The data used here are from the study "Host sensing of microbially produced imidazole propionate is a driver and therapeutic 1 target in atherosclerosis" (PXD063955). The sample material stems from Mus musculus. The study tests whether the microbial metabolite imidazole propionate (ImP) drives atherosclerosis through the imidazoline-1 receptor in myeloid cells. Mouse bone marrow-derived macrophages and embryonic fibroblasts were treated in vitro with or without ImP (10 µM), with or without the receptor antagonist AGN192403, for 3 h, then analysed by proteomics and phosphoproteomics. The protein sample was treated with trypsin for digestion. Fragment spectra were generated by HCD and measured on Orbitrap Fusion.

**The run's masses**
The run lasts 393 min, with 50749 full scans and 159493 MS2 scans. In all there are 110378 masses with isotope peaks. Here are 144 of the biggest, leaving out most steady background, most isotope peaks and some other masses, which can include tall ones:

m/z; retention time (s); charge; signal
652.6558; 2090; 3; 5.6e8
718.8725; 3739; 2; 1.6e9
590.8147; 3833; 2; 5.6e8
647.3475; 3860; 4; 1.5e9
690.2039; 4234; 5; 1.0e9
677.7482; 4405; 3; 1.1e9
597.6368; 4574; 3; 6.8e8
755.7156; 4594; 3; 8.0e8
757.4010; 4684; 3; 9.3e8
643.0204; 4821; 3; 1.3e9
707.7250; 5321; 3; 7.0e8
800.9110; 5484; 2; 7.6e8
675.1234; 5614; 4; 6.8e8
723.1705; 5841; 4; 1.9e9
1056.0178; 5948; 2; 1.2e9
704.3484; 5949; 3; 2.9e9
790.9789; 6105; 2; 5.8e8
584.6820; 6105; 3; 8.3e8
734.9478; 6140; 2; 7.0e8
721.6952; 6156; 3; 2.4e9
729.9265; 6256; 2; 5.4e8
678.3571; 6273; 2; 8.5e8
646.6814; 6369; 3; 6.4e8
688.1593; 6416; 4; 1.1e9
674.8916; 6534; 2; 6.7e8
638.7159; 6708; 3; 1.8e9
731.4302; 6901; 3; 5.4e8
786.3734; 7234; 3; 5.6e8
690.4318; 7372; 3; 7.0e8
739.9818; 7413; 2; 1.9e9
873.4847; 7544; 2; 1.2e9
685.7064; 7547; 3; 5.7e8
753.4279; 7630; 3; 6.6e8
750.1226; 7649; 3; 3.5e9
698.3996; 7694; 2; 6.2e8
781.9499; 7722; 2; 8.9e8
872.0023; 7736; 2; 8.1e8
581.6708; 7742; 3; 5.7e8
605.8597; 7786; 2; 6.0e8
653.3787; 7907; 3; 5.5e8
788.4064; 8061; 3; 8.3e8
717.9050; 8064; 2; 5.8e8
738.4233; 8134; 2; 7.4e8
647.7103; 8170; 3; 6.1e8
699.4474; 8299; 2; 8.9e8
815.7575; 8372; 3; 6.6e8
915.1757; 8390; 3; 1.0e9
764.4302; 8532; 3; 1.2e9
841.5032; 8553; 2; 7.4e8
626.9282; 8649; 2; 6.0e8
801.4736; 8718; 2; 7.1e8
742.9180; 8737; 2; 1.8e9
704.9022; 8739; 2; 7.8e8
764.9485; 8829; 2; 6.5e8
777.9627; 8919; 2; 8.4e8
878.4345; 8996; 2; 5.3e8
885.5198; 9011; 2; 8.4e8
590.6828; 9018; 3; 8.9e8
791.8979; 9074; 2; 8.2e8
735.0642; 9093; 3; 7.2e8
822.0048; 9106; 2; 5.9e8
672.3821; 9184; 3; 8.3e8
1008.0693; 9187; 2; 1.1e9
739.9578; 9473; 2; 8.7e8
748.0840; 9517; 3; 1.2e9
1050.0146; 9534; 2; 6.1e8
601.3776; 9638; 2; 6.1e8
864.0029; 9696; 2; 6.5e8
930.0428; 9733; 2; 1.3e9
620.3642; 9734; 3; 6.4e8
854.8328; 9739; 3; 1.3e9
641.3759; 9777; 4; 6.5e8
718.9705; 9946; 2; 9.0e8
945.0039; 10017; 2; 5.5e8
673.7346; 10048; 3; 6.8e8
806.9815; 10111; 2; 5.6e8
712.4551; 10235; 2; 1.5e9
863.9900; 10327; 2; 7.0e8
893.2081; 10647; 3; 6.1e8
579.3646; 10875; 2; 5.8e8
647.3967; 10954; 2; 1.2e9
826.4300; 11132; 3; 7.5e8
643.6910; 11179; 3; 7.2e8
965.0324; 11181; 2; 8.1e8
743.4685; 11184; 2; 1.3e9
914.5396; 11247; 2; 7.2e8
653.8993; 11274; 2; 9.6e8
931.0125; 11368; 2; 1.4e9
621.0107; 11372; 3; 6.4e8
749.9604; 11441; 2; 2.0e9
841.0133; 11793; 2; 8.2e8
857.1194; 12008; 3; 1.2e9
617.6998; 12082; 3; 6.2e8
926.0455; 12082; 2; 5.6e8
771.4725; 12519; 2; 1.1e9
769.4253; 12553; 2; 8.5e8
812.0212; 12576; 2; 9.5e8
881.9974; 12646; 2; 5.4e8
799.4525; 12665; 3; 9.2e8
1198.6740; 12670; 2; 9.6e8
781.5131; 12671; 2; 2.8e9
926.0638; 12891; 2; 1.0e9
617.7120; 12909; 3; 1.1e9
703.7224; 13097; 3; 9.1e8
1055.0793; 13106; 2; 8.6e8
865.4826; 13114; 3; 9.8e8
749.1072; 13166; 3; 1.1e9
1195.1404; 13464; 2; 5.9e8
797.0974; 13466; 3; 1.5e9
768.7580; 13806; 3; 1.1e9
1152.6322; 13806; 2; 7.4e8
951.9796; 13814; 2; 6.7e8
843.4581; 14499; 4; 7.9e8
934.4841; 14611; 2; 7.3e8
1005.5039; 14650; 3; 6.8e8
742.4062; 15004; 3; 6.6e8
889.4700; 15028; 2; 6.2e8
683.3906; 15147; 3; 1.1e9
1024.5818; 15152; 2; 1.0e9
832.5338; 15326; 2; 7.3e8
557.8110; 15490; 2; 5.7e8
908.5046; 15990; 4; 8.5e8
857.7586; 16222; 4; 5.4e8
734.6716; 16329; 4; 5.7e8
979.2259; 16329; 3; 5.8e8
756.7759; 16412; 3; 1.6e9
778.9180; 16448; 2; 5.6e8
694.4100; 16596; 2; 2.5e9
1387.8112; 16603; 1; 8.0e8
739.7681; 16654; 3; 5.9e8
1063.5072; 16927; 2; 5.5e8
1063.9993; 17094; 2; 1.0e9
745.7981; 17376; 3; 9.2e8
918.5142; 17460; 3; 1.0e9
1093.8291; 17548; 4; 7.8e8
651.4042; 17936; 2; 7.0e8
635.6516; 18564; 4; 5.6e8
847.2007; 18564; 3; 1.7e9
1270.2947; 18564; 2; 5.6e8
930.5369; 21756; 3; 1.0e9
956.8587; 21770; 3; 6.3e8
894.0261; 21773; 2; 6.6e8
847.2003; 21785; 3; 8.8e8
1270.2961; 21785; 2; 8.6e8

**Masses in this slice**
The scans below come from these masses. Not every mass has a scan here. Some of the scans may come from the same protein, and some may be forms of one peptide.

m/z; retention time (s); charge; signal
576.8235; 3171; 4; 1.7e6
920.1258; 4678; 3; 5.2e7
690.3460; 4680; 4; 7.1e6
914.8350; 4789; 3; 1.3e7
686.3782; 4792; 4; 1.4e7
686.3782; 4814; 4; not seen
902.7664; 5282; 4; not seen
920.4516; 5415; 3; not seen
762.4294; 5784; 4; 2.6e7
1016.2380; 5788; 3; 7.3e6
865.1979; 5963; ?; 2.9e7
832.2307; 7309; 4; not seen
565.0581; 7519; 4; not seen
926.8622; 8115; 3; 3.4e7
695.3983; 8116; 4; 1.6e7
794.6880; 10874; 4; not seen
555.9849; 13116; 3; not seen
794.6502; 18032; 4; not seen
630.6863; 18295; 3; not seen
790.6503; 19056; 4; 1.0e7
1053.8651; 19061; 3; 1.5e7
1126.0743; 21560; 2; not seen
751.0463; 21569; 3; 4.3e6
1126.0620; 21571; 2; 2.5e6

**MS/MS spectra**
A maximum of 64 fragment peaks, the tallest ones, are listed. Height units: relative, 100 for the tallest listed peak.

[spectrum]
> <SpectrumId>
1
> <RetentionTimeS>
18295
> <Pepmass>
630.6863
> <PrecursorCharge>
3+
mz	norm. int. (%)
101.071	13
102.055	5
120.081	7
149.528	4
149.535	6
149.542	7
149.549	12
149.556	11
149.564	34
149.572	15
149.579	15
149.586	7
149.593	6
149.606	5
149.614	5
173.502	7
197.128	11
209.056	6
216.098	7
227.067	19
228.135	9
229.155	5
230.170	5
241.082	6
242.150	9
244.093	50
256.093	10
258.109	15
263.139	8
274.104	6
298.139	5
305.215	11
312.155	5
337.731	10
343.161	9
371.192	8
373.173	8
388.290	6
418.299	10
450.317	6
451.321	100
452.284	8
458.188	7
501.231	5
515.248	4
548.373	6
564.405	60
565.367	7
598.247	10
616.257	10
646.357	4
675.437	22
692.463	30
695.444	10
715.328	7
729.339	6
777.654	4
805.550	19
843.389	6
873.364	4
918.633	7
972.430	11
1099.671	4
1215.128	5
Fragment assignments: 451.321 [y1 +K[TMTpro]], 564.405 [y2 +L], 692.463 [y3 +Q], 805.550 [y4 +L], 918.633 [y5 +L], 244.093 [b2 +DQ], 343.161 [b3 +V], 458.188 [b4 +D], 616.257 [b6 +SA], 715.328 [b7 +V], 843.389 [b8 +Q], 972.430 [b9 +E], 675.437 [y3-NH3], 227.067 [b2-NH3], 598.247 [b6-H2O], 216.098 [a2], 228.135 [QV internal], 242.150 [LQ internal], 256.093 [DSA-H2O internal], 258.109 [QE internal], 274.104 [DSA internal], 371.192 [QEL internal], 373.173 [VDSA internal], 101.071 [imm Q], 102.055 [imm E], 305.215 [whole tag]
Candidate: DQVDSAVQELLQLK[TMTpro] (99%)
Protein: Bifunctional glutamate/proline--tRNA ligase (Eprs1, Q8CGC7)

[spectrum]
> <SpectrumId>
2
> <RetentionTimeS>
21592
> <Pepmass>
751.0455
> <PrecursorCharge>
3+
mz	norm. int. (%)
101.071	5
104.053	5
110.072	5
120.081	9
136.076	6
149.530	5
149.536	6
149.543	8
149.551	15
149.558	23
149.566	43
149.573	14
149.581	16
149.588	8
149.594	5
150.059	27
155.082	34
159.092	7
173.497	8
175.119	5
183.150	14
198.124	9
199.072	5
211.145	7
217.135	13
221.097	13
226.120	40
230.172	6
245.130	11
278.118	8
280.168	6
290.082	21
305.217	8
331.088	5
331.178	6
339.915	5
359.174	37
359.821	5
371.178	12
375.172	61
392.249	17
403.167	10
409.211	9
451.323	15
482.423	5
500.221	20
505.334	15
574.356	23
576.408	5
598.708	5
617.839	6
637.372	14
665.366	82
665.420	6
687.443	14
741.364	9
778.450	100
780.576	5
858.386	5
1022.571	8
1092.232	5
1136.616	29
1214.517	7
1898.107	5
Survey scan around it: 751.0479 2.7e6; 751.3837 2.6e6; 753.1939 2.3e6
Fragment assignments: 150.059 [y1 +M], 221.097 [y2 +A], 278.118 [y3 +G], 375.172 [y4 +P], 392.249 [b1 +[TMTpro]-S], 505.334 [b2 +L], 665.366 [b3 +C[Carbamidomethyl]], 778.450 [b4 +I], 1022.571 [b6 +PF], 1136.616 [b7 +N], 637.372 [a3], 155.082 [PG internal], 183.150 [IP-CO internal], 198.124 [QP-CO internal], 211.145 [IP internal], 217.135 [PF-CO internal], 226.120 [QP internal], 245.130 [PF internal], 290.082 [C[Carbamidomethyl]E internal], 359.174 [PFN internal], 371.178 [C[Carbamidomethyl]IP internal], 403.167 [LC[Carbamidomethyl]E internal], 500.221 [PLC[Carbamidomethyl]E internal], 741.364 [PLC[Carbamidomethyl]ELQ internal], 101.071 [imm Q], 104.053 [imm M], 120.081 [imm F], 305.217 [whole tag]
Candidate: [TMTpro]-SLC[Carbamidomethyl]IPFNPLC[Carbamidomethyl]ELQPGAM (99%)
Protein: Bifunctional glutamate/proline--tRNA ligase (Eprs1, Q8CGC7)

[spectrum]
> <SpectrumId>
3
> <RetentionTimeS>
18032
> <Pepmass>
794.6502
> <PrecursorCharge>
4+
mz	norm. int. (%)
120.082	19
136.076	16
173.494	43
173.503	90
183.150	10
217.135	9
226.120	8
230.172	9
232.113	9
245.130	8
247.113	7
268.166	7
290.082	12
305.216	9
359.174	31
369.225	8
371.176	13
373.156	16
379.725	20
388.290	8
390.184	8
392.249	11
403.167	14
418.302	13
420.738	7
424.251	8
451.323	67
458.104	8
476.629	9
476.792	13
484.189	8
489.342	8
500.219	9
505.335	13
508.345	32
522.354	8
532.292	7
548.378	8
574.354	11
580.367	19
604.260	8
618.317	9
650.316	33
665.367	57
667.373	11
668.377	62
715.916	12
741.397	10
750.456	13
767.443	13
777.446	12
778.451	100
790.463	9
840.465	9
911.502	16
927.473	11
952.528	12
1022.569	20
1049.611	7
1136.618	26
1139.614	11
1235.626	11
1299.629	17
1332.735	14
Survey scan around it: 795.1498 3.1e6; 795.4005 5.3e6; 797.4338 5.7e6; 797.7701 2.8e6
Against scan 2, this peptide measures about 924.46 Da heavier. The peaks in common include that scan's b1, b2, b3, b4, b6 and b7. Shifted by that mass: that scan's y4 to 1299.629 (y9 here).
Fragment assignments: 451.323 [y1 +K[TMTpro]], 508.345 [y2 +G], 668.377 [y3 +C[Carbamidomethyl]], 767.443 [y4 +V], 927.473 [y5 +C[Carbamidomethyl]], 1299.629 [y9], 650.316 [y9(2+)], 392.249 [b1 +[TMTpro]-S], 505.335 [b2 +L], 665.367 [b3 +C[Carbamidomethyl]], 778.451 [b4 +I], 1022.569 [b6 +PF], 1136.618 [b7 +N], 1235.626 [y9-CH4SO], 618.317 [y9-CH4SO(2+)], 750.456 [a4], 217.135 [PF-CO internal], 226.120 [QP internal], 245.130 [PF internal], 290.082 [C[Carbamidomethyl]E internal], 359.174 [PFN internal], 371.176 [C[Carbamidomethyl]IP internal], 373.156 [PGAM[Oxidation] internal], 403.167 [LC[Carbamidomethyl]E internal], 500.219 [PLC[Carbamidomethyl]E internal], 120.082 [imm F], 305.216 [whole tag]
Candidate: [TMTpro]-SLC[Carbamidomethyl]IPFNPLC[Carbamidomethyl]ELQPGAM[Oxidation]C[Carbamidomethyl]VC[Carbamidomethyl]GK[TMTpro] (99%)
Protein: Bifunctional glutamate/proline--tRNA ligase (Eprs1, Q8CGC7)

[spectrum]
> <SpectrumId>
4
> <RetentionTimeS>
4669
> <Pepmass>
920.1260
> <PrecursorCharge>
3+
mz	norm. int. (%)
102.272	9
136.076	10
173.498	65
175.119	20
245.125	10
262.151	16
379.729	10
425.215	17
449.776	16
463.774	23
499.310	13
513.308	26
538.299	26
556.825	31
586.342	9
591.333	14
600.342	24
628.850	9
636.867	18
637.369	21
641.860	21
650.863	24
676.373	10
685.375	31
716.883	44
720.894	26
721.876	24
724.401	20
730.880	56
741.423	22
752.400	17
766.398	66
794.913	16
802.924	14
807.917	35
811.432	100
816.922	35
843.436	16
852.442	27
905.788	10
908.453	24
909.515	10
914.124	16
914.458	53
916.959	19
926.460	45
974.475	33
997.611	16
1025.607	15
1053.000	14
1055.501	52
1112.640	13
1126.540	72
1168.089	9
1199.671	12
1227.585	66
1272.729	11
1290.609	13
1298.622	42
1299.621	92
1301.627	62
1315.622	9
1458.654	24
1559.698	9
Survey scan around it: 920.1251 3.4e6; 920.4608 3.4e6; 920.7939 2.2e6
Fragment assignments: 175.119 [y1 +R], 262.151 [y2 +S], 425.215 [y3 +Y], 538.299 [y4 +L], 637.369 [y5 +V], 724.401 [y6 +S], 811.432 [y7 +S], 926.460 [y8 +D], 1055.501 [y9 +E], 1126.540 [y10 +A], 1227.585 [y11 +T], 1298.622 [y12 +A], 1458.654 [y13 +C[Carbamidomethyl]], 1559.698 [y14 +T], 379.729 [b4(2+)], 463.774 [b6(2+) +PA], 1025.607 [b7 +V], 513.308 [b7(2+)], 1112.640 [b8 +S], 556.825 [b8(2+)], 1199.671 [b9 +S], 600.342 [b9(2+)], 650.863 [b10(2+) +T], 730.880 [b11(2+) +C[Carbamidomethyl]], 766.398 [b12(2+) +A], 816.922 [b13(2+) +T], 852.442 [b14(2+) +A], 916.959 [b15(2+) +E], 974.475 [b16(2+) +D], 245.125 [y2-NH3], 908.453 [y8-H2O], 741.423 [b4-NH3], 909.515 [b6-NH3], 591.333 [b9-H2O(2+)], 641.860 [b10-H2O(2+)], 721.876 [b11-H2O(2+)], 807.917 [b13-H2O(2+)], 843.436 [b14-H2O(2+)], 1053.000 [b18-NH3(2+)], 997.611 [a7], 914.124 [parent-H2O(3+)], 914.458 [parent-NH3(3+)], 136.076 [imm Y]
Candidate: [TMTpro]-ERPAPAVSSTC[Carbamidomethyl]ATAEDSSVLYSR (99%)
Protein: Bifunctional glutamate/proline--tRNA ligase (Eprs1, Q8CGC7)

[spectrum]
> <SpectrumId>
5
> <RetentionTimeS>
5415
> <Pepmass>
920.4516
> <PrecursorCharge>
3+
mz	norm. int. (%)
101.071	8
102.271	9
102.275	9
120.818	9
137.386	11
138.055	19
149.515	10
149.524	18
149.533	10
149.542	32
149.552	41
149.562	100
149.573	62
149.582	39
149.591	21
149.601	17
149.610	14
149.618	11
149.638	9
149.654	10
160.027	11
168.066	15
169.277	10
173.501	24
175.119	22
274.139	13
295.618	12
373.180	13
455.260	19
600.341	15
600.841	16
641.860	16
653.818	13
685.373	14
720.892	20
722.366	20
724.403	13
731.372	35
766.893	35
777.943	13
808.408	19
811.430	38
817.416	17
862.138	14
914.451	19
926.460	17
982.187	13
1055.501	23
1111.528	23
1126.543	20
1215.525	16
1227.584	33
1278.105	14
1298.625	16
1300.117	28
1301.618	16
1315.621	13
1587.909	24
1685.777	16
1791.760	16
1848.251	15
Fragment assignments: -
Candidate: no reliable match

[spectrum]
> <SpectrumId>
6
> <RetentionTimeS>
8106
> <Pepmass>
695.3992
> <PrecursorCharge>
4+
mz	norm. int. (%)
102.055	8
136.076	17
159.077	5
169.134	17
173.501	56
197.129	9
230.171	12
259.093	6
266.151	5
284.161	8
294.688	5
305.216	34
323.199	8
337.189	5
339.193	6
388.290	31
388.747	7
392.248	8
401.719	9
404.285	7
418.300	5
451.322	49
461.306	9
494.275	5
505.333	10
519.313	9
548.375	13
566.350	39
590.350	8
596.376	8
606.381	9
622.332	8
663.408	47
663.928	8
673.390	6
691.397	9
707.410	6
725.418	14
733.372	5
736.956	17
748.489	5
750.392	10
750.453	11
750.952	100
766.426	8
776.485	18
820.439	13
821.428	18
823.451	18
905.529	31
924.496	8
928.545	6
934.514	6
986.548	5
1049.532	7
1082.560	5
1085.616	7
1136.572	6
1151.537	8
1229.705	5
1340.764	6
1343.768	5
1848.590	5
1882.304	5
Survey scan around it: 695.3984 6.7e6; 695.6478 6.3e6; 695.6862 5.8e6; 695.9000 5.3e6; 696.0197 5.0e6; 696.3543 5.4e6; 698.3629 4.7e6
Fragment assignments: 451.322 [y1 +K[TMTpro]], 566.350 [y2 +D], 766.426 [y4 +AE], 823.451 [y5 +G], 924.496 [y6 +T], 1082.560 [y8 +SA], 392.248 [b1 +[TMTpro]-S], 505.333 [b2 +L], 606.381 [b3 +T], 663.408 [b4 +G], 776.485 [b5 +I], 905.529 [b6 +E], 750.952 [b8(2+) +YK[TMTpro]], 339.193 [y3-H2O(2+)], 748.489 [a5], 159.077 [TG internal], 169.134 [PV-CO internal], 197.129 [PV internal], 266.151 [PVS-H2O internal], 284.161 [PVS internal], 596.376 [YK[TMTpro] internal], 707.410 [EYK[TMTpro]-H2O internal], 725.418 [EYK[TMTpro] internal], 102.055 [imm E], 136.076 [imm Y], 305.216 [whole tag]
Candidate: [TMTpro]-SLTGIEYK[TMTpro]PVSATGAEDK[TMTpro] (99%)
Protein: Bifunctional glutamate/proline--tRNA ligase (Eprs1, Q8CGC7)
Further peaks fit a co-eluting peptide: [TMTpro]-VDATEESDLAQQYGVR (3+, m/z 695.69): 494.275 [y4], 519.313 [b2], 590.350 [b3], 622.332 [y5], 691.397 [b4], 750.392 [y6], 820.439 [b5], 821.428 [y7], 934.514 [y8], 1136.572 [y10], 1151.537 [b8]

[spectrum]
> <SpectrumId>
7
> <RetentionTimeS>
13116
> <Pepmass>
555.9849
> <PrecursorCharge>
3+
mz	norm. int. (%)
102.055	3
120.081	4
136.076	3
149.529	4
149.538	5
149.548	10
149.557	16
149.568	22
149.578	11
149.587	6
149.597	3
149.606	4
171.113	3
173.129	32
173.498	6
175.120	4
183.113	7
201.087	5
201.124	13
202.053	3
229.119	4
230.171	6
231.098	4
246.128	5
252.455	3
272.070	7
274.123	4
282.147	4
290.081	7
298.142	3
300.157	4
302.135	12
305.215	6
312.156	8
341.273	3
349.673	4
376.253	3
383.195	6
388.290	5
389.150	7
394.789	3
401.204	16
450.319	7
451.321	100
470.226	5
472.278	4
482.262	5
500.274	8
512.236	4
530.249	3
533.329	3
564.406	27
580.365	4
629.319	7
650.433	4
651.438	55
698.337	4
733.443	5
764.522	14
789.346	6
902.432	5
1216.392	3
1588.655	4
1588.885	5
Fragment assignments: 451.321 [y1 +K[TMTpro]], 564.406 [y2 +L], 651.438 [y3 +S], 764.522 [y4 +L], 201.124 [b2 +VT], 401.204 [b4 +EA], 500.274 [b5 +V], 629.319 [b6 +E], 789.346 [b7 +C[Carbamidomethyl]], 902.432 [b8 +L], 183.113 [b2-H2O], 312.156 [b3-H2O], 383.195 [b4-H2O], 482.262 [b5-H2O], 173.129 [a2], 472.278 [a5], 171.113 [AV internal], 201.087 [EA internal], 229.119 [VE internal], 231.098 [TE internal], 246.128 [C[Carbamidomethyl]L-CO internal], 272.070 [EC[Carbamidomethyl]-H2O internal], 274.123 [C[Carbamidomethyl]L internal], 282.147 [EAV-H2O internal], 290.081 [EC[Carbamidomethyl] internal], 300.157 [EAV internal], 302.135 [TEA internal], 389.150 [VEC[Carbamidomethyl] internal], 102.055 [imm E], 305.215 [whole tag]
Candidate: VTEAVEC[Carbamidomethyl]LLSLK[TMTpro] (99%)
Protein: Bifunctional glutamate/proline--tRNA ligase (Eprs1, Q8CGC7)

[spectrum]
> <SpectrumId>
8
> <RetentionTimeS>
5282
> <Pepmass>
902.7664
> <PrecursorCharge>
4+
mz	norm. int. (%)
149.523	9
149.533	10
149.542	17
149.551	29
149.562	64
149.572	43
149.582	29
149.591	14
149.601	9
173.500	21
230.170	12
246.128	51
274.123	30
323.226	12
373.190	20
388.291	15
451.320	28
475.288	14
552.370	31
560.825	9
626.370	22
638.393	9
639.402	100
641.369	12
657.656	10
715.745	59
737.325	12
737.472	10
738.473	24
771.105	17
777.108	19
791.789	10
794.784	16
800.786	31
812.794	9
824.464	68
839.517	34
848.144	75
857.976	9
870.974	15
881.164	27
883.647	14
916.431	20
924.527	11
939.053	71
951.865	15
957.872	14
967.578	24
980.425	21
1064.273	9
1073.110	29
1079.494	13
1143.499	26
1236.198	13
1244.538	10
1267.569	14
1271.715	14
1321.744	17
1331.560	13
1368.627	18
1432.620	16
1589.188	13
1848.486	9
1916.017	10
Fragment assignments: 451.320 [y1 +K[TMTpro]], 552.370 [y2 +T], 639.402 [y3 +S], 738.473 [y4 +V], 839.517 [y5 +T], 967.578 [y6 +Q], 641.369 [b6(2+)], 939.053 [b8(2+) +YK[TMTpro]], 626.370 [b8(3+)], 1073.110 [b11(2+) +PGN], 715.745 [b11(3+)], 777.108 [b13(3+) +PS], 800.786 [b14(3+) +A], 1236.198 [b15(2+) +A], 824.464 [b15(3+)], 1271.715 [b16(2+) +A], 848.144 [b16(3+)], 881.164 [b17(3+) +V], 475.288 [y6-H2O(2+)], 560.825 [y8-NH3(2+)], 857.976 [y15-NH3(2+)]
Candidate: [TMTpro]-EK[TMTpro]TGQEYK[TMTpro]PGNPSAAAVQTVSTK[TMTpro] (99%)
Protein: Bifunctional glutamate/proline--tRNA ligase (Eprs1, Q8CGC7)

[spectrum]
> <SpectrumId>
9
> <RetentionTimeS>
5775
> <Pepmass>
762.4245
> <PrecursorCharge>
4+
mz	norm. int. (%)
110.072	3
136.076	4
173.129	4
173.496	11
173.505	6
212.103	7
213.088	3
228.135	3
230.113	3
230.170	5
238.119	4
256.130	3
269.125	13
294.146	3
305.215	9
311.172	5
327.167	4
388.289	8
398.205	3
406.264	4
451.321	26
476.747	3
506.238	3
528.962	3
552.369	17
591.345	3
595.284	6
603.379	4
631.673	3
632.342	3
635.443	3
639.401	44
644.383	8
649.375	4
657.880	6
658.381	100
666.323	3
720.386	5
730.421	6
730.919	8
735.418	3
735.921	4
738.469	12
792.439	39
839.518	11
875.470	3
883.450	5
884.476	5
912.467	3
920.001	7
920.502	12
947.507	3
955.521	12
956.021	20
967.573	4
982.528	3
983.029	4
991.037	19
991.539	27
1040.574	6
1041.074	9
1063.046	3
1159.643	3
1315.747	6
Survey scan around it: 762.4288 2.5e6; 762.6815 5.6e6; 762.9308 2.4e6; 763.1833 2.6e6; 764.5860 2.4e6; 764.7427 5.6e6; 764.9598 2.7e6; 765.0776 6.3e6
Against scan 8, the neutral mass is about 561.37 Da lighter. Recurring here: scan 8's y1, y2, y3, y4, y5 and y6. Moved by the same mass, divided by the ion's charge: that scan's b8(2+) to 658.381 (b6(2+) here), b11(2+) to 792.439 (b9(2+) here), b15(2+) to 955.521 (b13(2+) here), b16(2+) to 991.037 (b14(2+) here).
Fragment assignments: 451.321 [y1 +K[TMTpro]], 552.369 [y2 +T], 639.401 [y3 +S], 738.469 [y4 +V], 839.518 [y5 +T], 967.573 [y6 +Q], 406.264 [b1 +[TMTpro]-T], 591.345 [b3 +GQ], 720.386 [b4 +E], 883.450 [b5 +Y], 1315.747 [b6 +K[TMTpro]], 658.381 [b6(2+)], 735.418 [b8(2+) +PG], 792.439 [b9(2+) +N], 884.476 [b11(2+) +PS], 920.001 [b12(2+) +A], 955.521 [b13(2+) +A], 991.037 [b14(2+) +A], 1040.574 [b15(2+) +V], 649.375 [b6-H2O(2+)], 875.470 [b11-H2O(2+)], 982.528 [b14-NH3(2+)], 212.103 [NP internal], 228.135 [VQ internal], 230.113 [QT internal], 238.119 [PSA-H2O internal], 256.130 [PSA internal], 269.125 [PGN internal], 327.167 [PSAA internal], 398.205 [PSAAA internal], 136.076 [imm Y], 305.215 [whole tag], 735.921 [b8(2+) iso1], 920.502 [b12(2+) iso1], 956.021 [b13(2+) iso1], 983.029 [b14-NH3(2+) iso1], 991.539 [b14(2+) iso1], 1041.074 [b15(2+) iso1]
Candidate: [TMTpro]-TGQEYK[TMTpro]PGNPSAAAVQTVSTK[TMTpro] (90%)
Protein: Bifunctional glutamate/proline--tRNA ligase (Eprs1, Q8CGC7)

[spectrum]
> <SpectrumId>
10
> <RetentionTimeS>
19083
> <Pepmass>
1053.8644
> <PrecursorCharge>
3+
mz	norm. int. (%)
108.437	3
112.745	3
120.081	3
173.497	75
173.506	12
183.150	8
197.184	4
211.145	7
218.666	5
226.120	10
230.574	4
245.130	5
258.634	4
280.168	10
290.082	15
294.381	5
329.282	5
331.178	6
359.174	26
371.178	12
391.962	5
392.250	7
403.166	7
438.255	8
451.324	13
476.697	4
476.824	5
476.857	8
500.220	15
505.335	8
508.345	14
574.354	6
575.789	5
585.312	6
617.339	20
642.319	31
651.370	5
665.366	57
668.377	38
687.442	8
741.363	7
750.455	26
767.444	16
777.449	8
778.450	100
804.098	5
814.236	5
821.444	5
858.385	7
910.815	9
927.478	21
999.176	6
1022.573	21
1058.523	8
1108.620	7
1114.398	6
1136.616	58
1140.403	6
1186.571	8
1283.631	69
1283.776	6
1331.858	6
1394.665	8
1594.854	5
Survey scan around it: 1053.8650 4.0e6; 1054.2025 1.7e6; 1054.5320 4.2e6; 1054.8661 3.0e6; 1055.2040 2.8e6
Against scan 3, this peptide measures about 16.00 Da lighter. The peaks in common include that scan's b4, b6, b7, y1, y2, y3, y4 and y5. Moved by the same mass, divided by the ion's charge: that scan's y9 to 1283.631, y9(2+) to 642.319.
Fragment assignments: 451.324 [y1 +K[TMTpro]], 508.345 [y2 +G], 668.377 [y3 +C[Carbamidomethyl]], 767.444 [y4 +V], 927.478 [y5 +C[Carbamidomethyl]], 1058.523 [y6 +M], 1186.571 [y8 +GA], 1283.631 [y9 +P], 642.319 [y9(2+)], 392.250 [b1 +[TMTpro]-S], 505.335 [b2 +L], 665.366 [b3 +C[Carbamidomethyl]], 778.450 [b4 +I], 1022.573 [b6 +PF], 1136.616 [b7 +N], 1394.665 [y10-NH3], 750.455 [a4], 1108.620 [a7], 183.150 [IP-CO internal], 211.145 [IP internal], 226.120 [QP internal], 245.130 [PF internal], 290.082 [C[Carbamidomethyl]E internal], 359.174 [PFN internal], 371.178 [C[Carbamidomethyl]IP internal], 403.166 [LC[Carbamidomethyl]E internal], 500.220 [PLC[Carbamidomethyl]E internal], 741.363 [PLC[Carbamidomethyl]ELQ internal], 120.081 [imm F]
Candidate: [TMTpro]-SLC[Carbamidomethyl]IPFNPLC[Carbamidomethyl]ELQPGAMC[Carbamidomethyl]VC[Carbamidomethyl]GK[TMTpro] (99%)
Protein: Bifunctional glutamate/proline--tRNA ligase (Eprs1, Q8CGC7)

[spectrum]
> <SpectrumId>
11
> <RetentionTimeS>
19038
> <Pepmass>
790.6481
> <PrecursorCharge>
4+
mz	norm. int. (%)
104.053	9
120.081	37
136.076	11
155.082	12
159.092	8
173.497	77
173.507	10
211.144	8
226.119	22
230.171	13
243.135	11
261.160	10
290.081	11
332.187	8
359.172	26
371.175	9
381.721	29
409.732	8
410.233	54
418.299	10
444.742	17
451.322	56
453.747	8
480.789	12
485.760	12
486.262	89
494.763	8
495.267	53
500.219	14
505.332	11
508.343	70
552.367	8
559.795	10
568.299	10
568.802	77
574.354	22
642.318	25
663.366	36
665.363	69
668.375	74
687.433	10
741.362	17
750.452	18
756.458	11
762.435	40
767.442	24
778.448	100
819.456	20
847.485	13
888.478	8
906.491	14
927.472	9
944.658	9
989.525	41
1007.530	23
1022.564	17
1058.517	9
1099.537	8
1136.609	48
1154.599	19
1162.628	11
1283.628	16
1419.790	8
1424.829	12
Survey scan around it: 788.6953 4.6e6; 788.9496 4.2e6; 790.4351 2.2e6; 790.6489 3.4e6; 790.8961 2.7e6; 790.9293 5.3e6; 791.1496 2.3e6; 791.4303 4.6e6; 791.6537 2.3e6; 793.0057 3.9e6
Same neutral mass as scan 10, at another charge. The peaks in common include scan 10's y1, y2, y3, y4, y5, y6, y9 and y9(2+).
Fragment assignments: 451.322 [y1 +K[TMTpro]], 508.343 [y2 +G], 668.375 [y3 +C[Carbamidomethyl]], 767.442 [y4 +V], 927.472 [y5 +C[Carbamidomethyl]], 1058.517 [y6 +M], 1283.628 [y9 +PGA], 642.318 [y9(2+)], 505.332 [b2 +[TMTpro]-SL], 665.363 [b3 +C[Carbamidomethyl]], 778.448 [b4 +I], 1022.564 [b6 +PF], 1136.609 [b7 +N], 750.452 [a4], 226.119 [PGA internal], 359.172 [PFN internal], 371.175 [C[Carbamidomethyl]IP internal], 500.219 [PLC[Carbamidomethyl]E internal], 741.362 [PLC[Carbamidomethyl]ELQ internal], 104.053 [imm M], 120.081 [imm F]
Candidate: [TMTpro]-SLC[Carbamidomethyl]IPFNPLC[Carbamidomethyl]ELQPGAMC[Carbamidomethyl]VC[Carbamidomethyl]GK[TMTpro] (99%)
Protein: Bifunctional glutamate/proline--tRNA ligase (Eprs1, Q8CGC7)

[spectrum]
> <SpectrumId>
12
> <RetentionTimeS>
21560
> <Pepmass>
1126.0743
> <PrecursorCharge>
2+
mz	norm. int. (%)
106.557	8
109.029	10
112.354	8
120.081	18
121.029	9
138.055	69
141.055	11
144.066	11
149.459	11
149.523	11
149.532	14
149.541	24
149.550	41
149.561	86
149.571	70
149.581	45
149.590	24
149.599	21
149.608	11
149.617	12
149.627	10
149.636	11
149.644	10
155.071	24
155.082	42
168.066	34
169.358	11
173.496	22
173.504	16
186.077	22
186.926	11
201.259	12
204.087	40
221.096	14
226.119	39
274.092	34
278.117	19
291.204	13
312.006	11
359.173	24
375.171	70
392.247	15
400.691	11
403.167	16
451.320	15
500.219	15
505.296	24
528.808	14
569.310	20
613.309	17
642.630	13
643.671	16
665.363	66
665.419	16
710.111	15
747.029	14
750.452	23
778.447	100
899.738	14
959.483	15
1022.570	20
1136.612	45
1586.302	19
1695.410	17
Same neutral mass as scan 2, in a different charge state. Recurring here: scan 2's b1, b3, b4, b6, b7, y2, y3 and y4.
Fragment assignments: 221.096 [y2 +AM], 278.117 [y3 +G], 375.171 [y4 +P], 392.247 [b1 +[TMTpro]-S], 665.363 [b3 +LC[Carbamidomethyl]], 778.447 [b4 +I], 1022.570 [b6 +PF], 1136.612 [b7 +N], 750.452 [a4], 226.119 [PGA internal], 359.173 [PFN internal], 403.167 [LC[Carbamidomethyl]E internal], 500.219 [PLC[Carbamidomethyl]E internal], 569.310 [PFNPL internal], 120.081 [imm F]
Candidate: [TMTpro]-SLC[Carbamidomethyl]IPFNPLC[Carbamidomethyl]ELQPGAM (90%)
Protein: Bifunctional glutamate/proline--tRNA ligase (Eprs1, Q8CGC7)

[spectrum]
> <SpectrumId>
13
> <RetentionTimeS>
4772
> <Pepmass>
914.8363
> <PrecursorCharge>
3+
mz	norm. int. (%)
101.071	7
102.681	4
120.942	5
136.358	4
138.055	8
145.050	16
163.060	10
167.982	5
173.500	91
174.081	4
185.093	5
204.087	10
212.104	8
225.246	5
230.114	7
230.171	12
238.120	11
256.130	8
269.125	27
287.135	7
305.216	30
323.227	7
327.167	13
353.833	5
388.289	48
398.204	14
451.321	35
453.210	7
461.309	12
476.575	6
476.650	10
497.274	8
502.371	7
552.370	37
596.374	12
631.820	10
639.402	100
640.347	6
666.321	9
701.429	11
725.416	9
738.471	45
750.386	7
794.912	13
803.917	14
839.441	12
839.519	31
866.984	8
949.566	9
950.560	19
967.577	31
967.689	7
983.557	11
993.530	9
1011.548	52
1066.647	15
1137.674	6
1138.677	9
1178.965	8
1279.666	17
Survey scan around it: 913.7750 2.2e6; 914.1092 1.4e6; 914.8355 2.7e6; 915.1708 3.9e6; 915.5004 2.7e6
Against scan 9, the neutral mass is about 304.18 Da lighter. Recurring here: that scan's y1, y2, y3, y4, y5 and y6. Shifted by that mass: scan 9's b6 to 1011.548.
Fragment assignments: 451.321 [y1 +K[TMTpro]], 552.370 [y2 +T], 639.402 [y3 +S], 738.471 [y4 +V], 839.519 [y5 +T], 967.577 [y6 +Q], 1066.647 [y7 +V], 1137.674 [y8 +A], 287.135 [b3 +TGQ], 1011.548 [b6 +EYK[TMTpro]], 1279.666 [b9 +PGN], 949.566 [y6-H2O], 950.560 [y6-NH3], 269.125 [b3-H2O], 993.530 [b6-H2O], 497.274 [b6-H2O(2+)], 631.820 [b9-NH3(2+)], 983.557 [a6], 185.093 [PS internal], 212.104 [NP internal], 230.114 [QT internal], 238.120 [PSA-H2O internal], 256.130 [PSA internal], 327.167 [PSAA internal], 398.204 [PSAAA internal], 453.210 [PGNPS internal], 596.374 [YK[TMTpro] internal], 701.429 [K[TMTpro]PGN internal], 725.416 [EYK[TMTpro] internal], 101.071 [imm Q], 305.216 [whole tag]
Candidate: TGQEYK[TMTpro]PGNPSAAAVQTVSTK[TMTpro] (99%)
Protein: Bifunctional glutamate/proline--tRNA ligase (Eprs1, Q8CGC7)

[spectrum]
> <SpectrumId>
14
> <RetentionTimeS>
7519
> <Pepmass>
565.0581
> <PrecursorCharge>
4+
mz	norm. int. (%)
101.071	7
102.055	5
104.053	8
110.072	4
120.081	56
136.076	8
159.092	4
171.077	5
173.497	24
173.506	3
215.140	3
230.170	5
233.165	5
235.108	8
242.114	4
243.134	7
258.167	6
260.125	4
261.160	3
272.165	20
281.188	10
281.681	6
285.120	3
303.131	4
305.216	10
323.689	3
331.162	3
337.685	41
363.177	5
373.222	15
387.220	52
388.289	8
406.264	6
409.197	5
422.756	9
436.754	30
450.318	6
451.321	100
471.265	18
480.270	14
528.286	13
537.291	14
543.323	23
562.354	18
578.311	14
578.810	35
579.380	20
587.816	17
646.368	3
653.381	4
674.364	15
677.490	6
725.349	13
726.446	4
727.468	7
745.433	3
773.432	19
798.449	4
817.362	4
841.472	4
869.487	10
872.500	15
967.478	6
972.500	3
Fragment assignments: 451.321 [y1 +K[TMTpro]], 579.380 [y2 +Q], 726.446 [y3 +F], 841.472 [y4 +D], 406.264 [b1 +[TMTpro]-T], 543.323 [b2 +H], 272.165 [b2(2+)], 674.364 [b3 +M], 337.685 [b3(2+)], 773.432 [b4 +V], 387.220 [b4(2+)], 872.500 [b5 +V], 436.754 [b5(2+)], 480.270 [b6(2+) +S], 537.291 [b7(2+) +N], 587.816 [b8(2+) +T], 562.354 [y2-NH3], 281.681 [y2-NH3(2+)], 471.265 [b6-H2O(2+)], 528.286 [b7-H2O(2+)], 578.810 [b8-H2O(2+)], 646.368 [a3], 745.433 [a4], 215.140 [TL internal], 243.134 [LE internal], 285.120 [SNT-H2O internal], 303.131 [SNT internal], 101.071 [imm Q], 102.055 [imm E], 104.053 [imm M], 110.072 [imm H], 120.081 [imm F], 305.216 [whole tag]
Candidate: [TMTpro]-THMVVSNTLEDFQK[TMTpro] (99%)
Protein: Bifunctional glutamate/proline--tRNA ligase (Eprs1, Q8CGC7)
Further peaks fit a co-eluting peptide: [TMTpro]-DSAM[Oxidation]LEYLK[TMTpro] (3+, m/z 565.32): 578.311 [b3], 725.349 [b4], 727.468 [y3], 967.478 [b6]

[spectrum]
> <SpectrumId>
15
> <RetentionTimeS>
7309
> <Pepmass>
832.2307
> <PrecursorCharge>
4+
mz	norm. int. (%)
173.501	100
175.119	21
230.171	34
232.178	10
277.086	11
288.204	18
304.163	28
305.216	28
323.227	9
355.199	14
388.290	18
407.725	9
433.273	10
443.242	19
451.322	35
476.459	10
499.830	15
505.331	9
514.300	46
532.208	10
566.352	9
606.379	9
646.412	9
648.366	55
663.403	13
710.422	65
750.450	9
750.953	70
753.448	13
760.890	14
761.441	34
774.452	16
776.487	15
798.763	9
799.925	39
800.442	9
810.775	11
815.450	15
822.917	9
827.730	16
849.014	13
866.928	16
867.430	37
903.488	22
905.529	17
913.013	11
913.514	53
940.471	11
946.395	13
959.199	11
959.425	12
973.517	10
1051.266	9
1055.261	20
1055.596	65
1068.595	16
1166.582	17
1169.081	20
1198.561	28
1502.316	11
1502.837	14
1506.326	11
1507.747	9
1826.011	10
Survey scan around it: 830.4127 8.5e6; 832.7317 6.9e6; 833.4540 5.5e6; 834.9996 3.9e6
Against scan 6, this peptide measures about 547.33 Da heavier. Shared peaks include scan 6's b2, b3, b4, b5, b6, b8(2+), y1 and y2.
Fragment assignments: 451.322 [y1 +K[TMTpro]], 566.352 [y2 +D], 499.830 [y3(2+) +K[TMTpro]], 815.450 [y10(2+)], 1826.011 [y12 +PV], 913.514 [y12(2+)], 753.448 [y13(3+) +K[TMTpro]], 505.331 [b2 +[TMTpro]-SL], 606.379 [b3 +T], 663.403 [b4 +G], 776.487 [b5 +I], 905.529 [b6 +E], 1068.595 [b7 +Y], 750.953 [b8(2+) +K[TMTpro]], 849.014 [b10(2+) +PV], 959.199 [b19(3+)], 827.730 [parent-H2O(4+)], 355.199 [PVSA internal], 305.216 [whole tag]
Candidate: [TMTpro]-SLTGIEYK[TMTpro]PVSATGAEDK[TMTpro]DK[TMTpro] (99%)
Protein: Bifunctional glutamate/proline--tRNA ligase (Eprs1, Q8CGC7)

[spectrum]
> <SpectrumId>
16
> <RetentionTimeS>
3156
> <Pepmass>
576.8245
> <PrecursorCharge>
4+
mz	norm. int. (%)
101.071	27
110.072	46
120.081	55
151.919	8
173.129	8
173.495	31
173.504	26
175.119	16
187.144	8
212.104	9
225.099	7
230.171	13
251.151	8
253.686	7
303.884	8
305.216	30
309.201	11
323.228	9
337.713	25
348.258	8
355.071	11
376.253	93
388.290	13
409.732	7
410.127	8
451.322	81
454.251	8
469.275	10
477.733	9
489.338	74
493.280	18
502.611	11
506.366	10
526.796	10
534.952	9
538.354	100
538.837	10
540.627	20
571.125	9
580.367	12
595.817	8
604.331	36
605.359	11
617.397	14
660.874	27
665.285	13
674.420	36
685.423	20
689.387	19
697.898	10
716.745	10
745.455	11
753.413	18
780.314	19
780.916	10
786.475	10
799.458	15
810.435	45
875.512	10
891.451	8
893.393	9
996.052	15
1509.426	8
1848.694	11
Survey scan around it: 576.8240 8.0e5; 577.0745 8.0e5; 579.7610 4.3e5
Fragment assignments: 451.322 [y1 +K[TMTpro]], 538.354 [y2 +S], 685.423 [y3 +F], 376.253 [b1 +[TMTpro]-A], 489.338 [b2 +I], 617.397 [b3 +Q], 674.420 [b4 +G], 745.455 [b5 +A], 604.331 [b9(2+)], 660.874 [b10(2+) +L], 689.387 [b11(2+) +G], 753.413 [b12(2+) +Q], 502.611 [b12(3+)], 810.435 [b13(2+) +N], 540.627 [b13(3+)], 526.796 [b8-H2O(2+)], 595.817 [b9-NH3(2+)], 348.258 [a1], 225.099 [SH internal], 251.151 [HL internal], 101.071 [imm Q], 110.072 [imm H], 120.081 [imm F], 305.216 [whole tag]
Candidate: [TMTpro]-AIQGATSHHLGQNFSK[TMTpro] (99%)
Protein: Bifunctional glutamate/proline--tRNA ligase (Eprs1, Q8CGC7)

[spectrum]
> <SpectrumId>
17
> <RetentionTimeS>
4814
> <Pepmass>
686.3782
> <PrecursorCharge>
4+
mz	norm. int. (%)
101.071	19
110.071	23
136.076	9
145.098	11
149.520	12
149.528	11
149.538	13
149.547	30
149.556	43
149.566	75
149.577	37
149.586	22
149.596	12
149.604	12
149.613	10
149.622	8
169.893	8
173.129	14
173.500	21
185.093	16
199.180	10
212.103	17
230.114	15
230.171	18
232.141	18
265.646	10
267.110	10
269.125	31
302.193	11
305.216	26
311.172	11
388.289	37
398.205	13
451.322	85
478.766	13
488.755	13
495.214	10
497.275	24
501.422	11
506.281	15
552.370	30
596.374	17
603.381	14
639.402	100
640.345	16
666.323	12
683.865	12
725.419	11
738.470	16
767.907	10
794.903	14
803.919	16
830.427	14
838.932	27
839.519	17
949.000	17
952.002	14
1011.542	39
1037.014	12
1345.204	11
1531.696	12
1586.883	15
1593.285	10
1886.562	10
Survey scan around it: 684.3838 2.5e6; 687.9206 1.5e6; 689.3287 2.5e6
The same neutral mass as scan 13, at another charge. Recurring here: scan 13's b6, y1, y2, y3, y4 and y5.
Fragment assignments: 451.322 [y1 +K[TMTpro]], 552.370 [y2 +T], 639.402 [y3 +S], 738.470 [y4 +V], 839.519 [y5 +T], 1011.542 [b6], 506.281 [b6(2+)], 640.345 [b9(2+) +PGN], 767.907 [b12(2+) +PSA], 838.932 [b14(2+) +AA], 269.125 [b3-H2O], 497.275 [b6-H2O(2+)], 794.903 [b13-NH3(2+)], 830.427 [b14-NH3(2+)], 212.103 [SAA-H2O internal], 230.114 [SAA internal], 398.205 [PSAAA internal], 725.419 [EYK[TMTpro] internal], 101.071 [imm Q], 136.076 [imm Y], 305.216 [whole tag]
Candidate: TGQEYK[TMTpro]PGNPSAAAVQTVSTK[TMTpro] (85%); else something unlisted (15%)
Protein: Bifunctional glutamate/proline--tRNA ligase (Eprs1, Q8CGC7)

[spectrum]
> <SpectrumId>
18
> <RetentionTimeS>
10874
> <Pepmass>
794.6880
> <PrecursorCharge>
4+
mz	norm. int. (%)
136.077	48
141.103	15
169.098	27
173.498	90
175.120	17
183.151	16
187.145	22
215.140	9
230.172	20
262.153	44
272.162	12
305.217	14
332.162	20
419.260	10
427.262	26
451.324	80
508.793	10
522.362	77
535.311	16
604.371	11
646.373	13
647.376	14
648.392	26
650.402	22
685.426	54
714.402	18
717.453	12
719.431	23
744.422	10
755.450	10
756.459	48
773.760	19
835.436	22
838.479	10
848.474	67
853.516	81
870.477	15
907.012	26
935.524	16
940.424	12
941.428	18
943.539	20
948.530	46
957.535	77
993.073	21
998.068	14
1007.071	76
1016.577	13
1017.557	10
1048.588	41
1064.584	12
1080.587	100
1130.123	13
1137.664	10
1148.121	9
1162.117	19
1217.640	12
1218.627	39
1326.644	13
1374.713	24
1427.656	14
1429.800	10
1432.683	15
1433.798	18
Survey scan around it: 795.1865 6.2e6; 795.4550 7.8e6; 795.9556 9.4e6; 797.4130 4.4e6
Fragment assignments: 451.324 [y1 +K[TMTpro]], 522.362 [y2 +A], 685.426 [y3 +Y], 756.459 [y4 +A], 853.516 [y5 +P], 427.262 [y5(2+)], 1016.577 [y6 +Y], 508.793 [y6(2+)], 535.311 [b2 +[TMTpro]-TE], 648.392 [b3 +L], 719.431 [b4 +A], 848.474 [b5 +E], 907.012 [b14(2+)], 957.535 [b15(2+) +T], 1007.071 [b16(2+) +V], 1080.587 [b17(2+) +M[Oxidation]], 1162.117 [b18(2+) +Y], 948.530 [b15-H2O(2+)], 998.068 [b16-H2O(2+)], 141.103 [PA-CO internal], 169.098 [PA internal], 332.162 [YPA internal], 136.077 [imm Y], 305.217 [whole tag]
Candidate: [TMTpro]-TELAEPIAIRPTSETVM[Oxidation]YPAYAK[TMTpro] (99%)
Protein: Bifunctional glutamate/proline--tRNA ligase (Eprs1, Q8CGC7)

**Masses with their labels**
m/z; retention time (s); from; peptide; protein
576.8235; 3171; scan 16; [TMTpro]-AIQGATSHHLGQNFSK[TMTpro]; Eprs1
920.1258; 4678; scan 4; [TMTpro]-ERPAPAVSSTC[Carbamidomethyl]ATAEDSSVLYSR; Eprs1
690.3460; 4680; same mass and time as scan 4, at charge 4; [TMTpro]-ERPAPAVSSTC[Carbamidomethyl]ATAEDSSVLYSR; Eprs1
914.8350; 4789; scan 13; TGQEYK[TMTpro]PGNPSAAAVQTVSTK[TMTpro]; Eprs1
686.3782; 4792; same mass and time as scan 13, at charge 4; TGQEYK[TMTpro]PGNPSAAAVQTVSTK[TMTpro]; Eprs1
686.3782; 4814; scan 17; TGQEYK[TMTpro]PGNPSAAAVQTVSTK[TMTpro]; Eprs1
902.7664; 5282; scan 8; [TMTpro]-EK[TMTpro]TGQEYK[TMTpro]PGNPSAAAVQTVSTK[TMTpro]; Eprs1
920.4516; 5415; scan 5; unknown; -
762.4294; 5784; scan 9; [TMTpro]-TGQEYK[TMTpro]PGNPSAAAVQTVSTK[TMTpro]; Eprs1
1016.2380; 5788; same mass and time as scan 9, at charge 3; [TMTpro]-TGQEYK[TMTpro]PGNPSAAAVQTVSTK[TMTpro]; Eprs1
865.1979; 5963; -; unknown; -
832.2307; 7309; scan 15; [TMTpro]-SLTGIEYK[TMTpro]PVSATGAEDK[TMTpro]DK[TMTpro]; Eprs1
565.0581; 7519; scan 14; [TMTpro]-THMVVSNTLEDFQK[TMTpro]; Eprs1
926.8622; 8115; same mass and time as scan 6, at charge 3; [TMTpro]-SLTGIEYK[TMTpro]PVSATGAEDK[TMTpro]; Eprs1
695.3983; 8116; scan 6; [TMTpro]-SLTGIEYK[TMTpro]PVSATGAEDK[TMTpro]; Eprs1
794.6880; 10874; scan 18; [TMTpro]-TELAEPIAIRPTSETVM[Oxidation]YPAYAK[TMTpro]; Eprs1
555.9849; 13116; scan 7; VTEAVEC[Carbamidomethyl]LLSLK[TMTpro]; Eprs1
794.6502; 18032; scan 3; [TMTpro]-SLC[Carbamidomethyl]IPFNPLC[Carbamidomethyl]ELQPGAM[Oxidation]C[Carbamidomethyl]VC[Carbamidomethyl]GK[TMTpro]; Eprs1
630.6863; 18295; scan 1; DQVDSAVQELLQLK[TMTpro]; Eprs1
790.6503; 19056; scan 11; [TMTpro]-SLC[Carbamidomethyl]IPFNPLC[Carbamidomethyl]ELQPGAMC[Carbamidomethyl]VC[Carbamidomethyl]GK[TMTpro]; Eprs1
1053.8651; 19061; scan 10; [TMTpro]-SLC[Carbamidomethyl]IPFNPLC[Carbamidomethyl]ELQPGAMC[Carbamidomethyl]VC[Carbamidomethyl]GK[TMTpro]; Eprs1
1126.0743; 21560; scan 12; [TMTpro]-SLC[Carbamidomethyl]IPFNPLC[Carbamidomethyl]ELQPGAM; Eprs1
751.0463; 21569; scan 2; [TMTpro]-SLC[Carbamidomethyl]IPFNPLC[Carbamidomethyl]ELQPGAM; Eprs1
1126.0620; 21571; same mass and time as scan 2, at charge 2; [TMTpro]-SLC[Carbamidomethyl]IPFNPLC[Carbamidomethyl]ELQPGAM; Eprs1

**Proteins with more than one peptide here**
- Scans 1, 2, 3, 4, 6, 7, 8, 9, 10, 11, 12, 13, 14, 15, 16, 17 and 18: 12 peptides of Bifunctional glutamate/proline--tRNA ligase (Eprs1, Q8CGC7). These scans cover residues 734-756, 793-815, 850-861, 926-939, 944-963, 1110-1132, 1235-1250, 1422-1435 and 1478-1499 of its 1512 residues.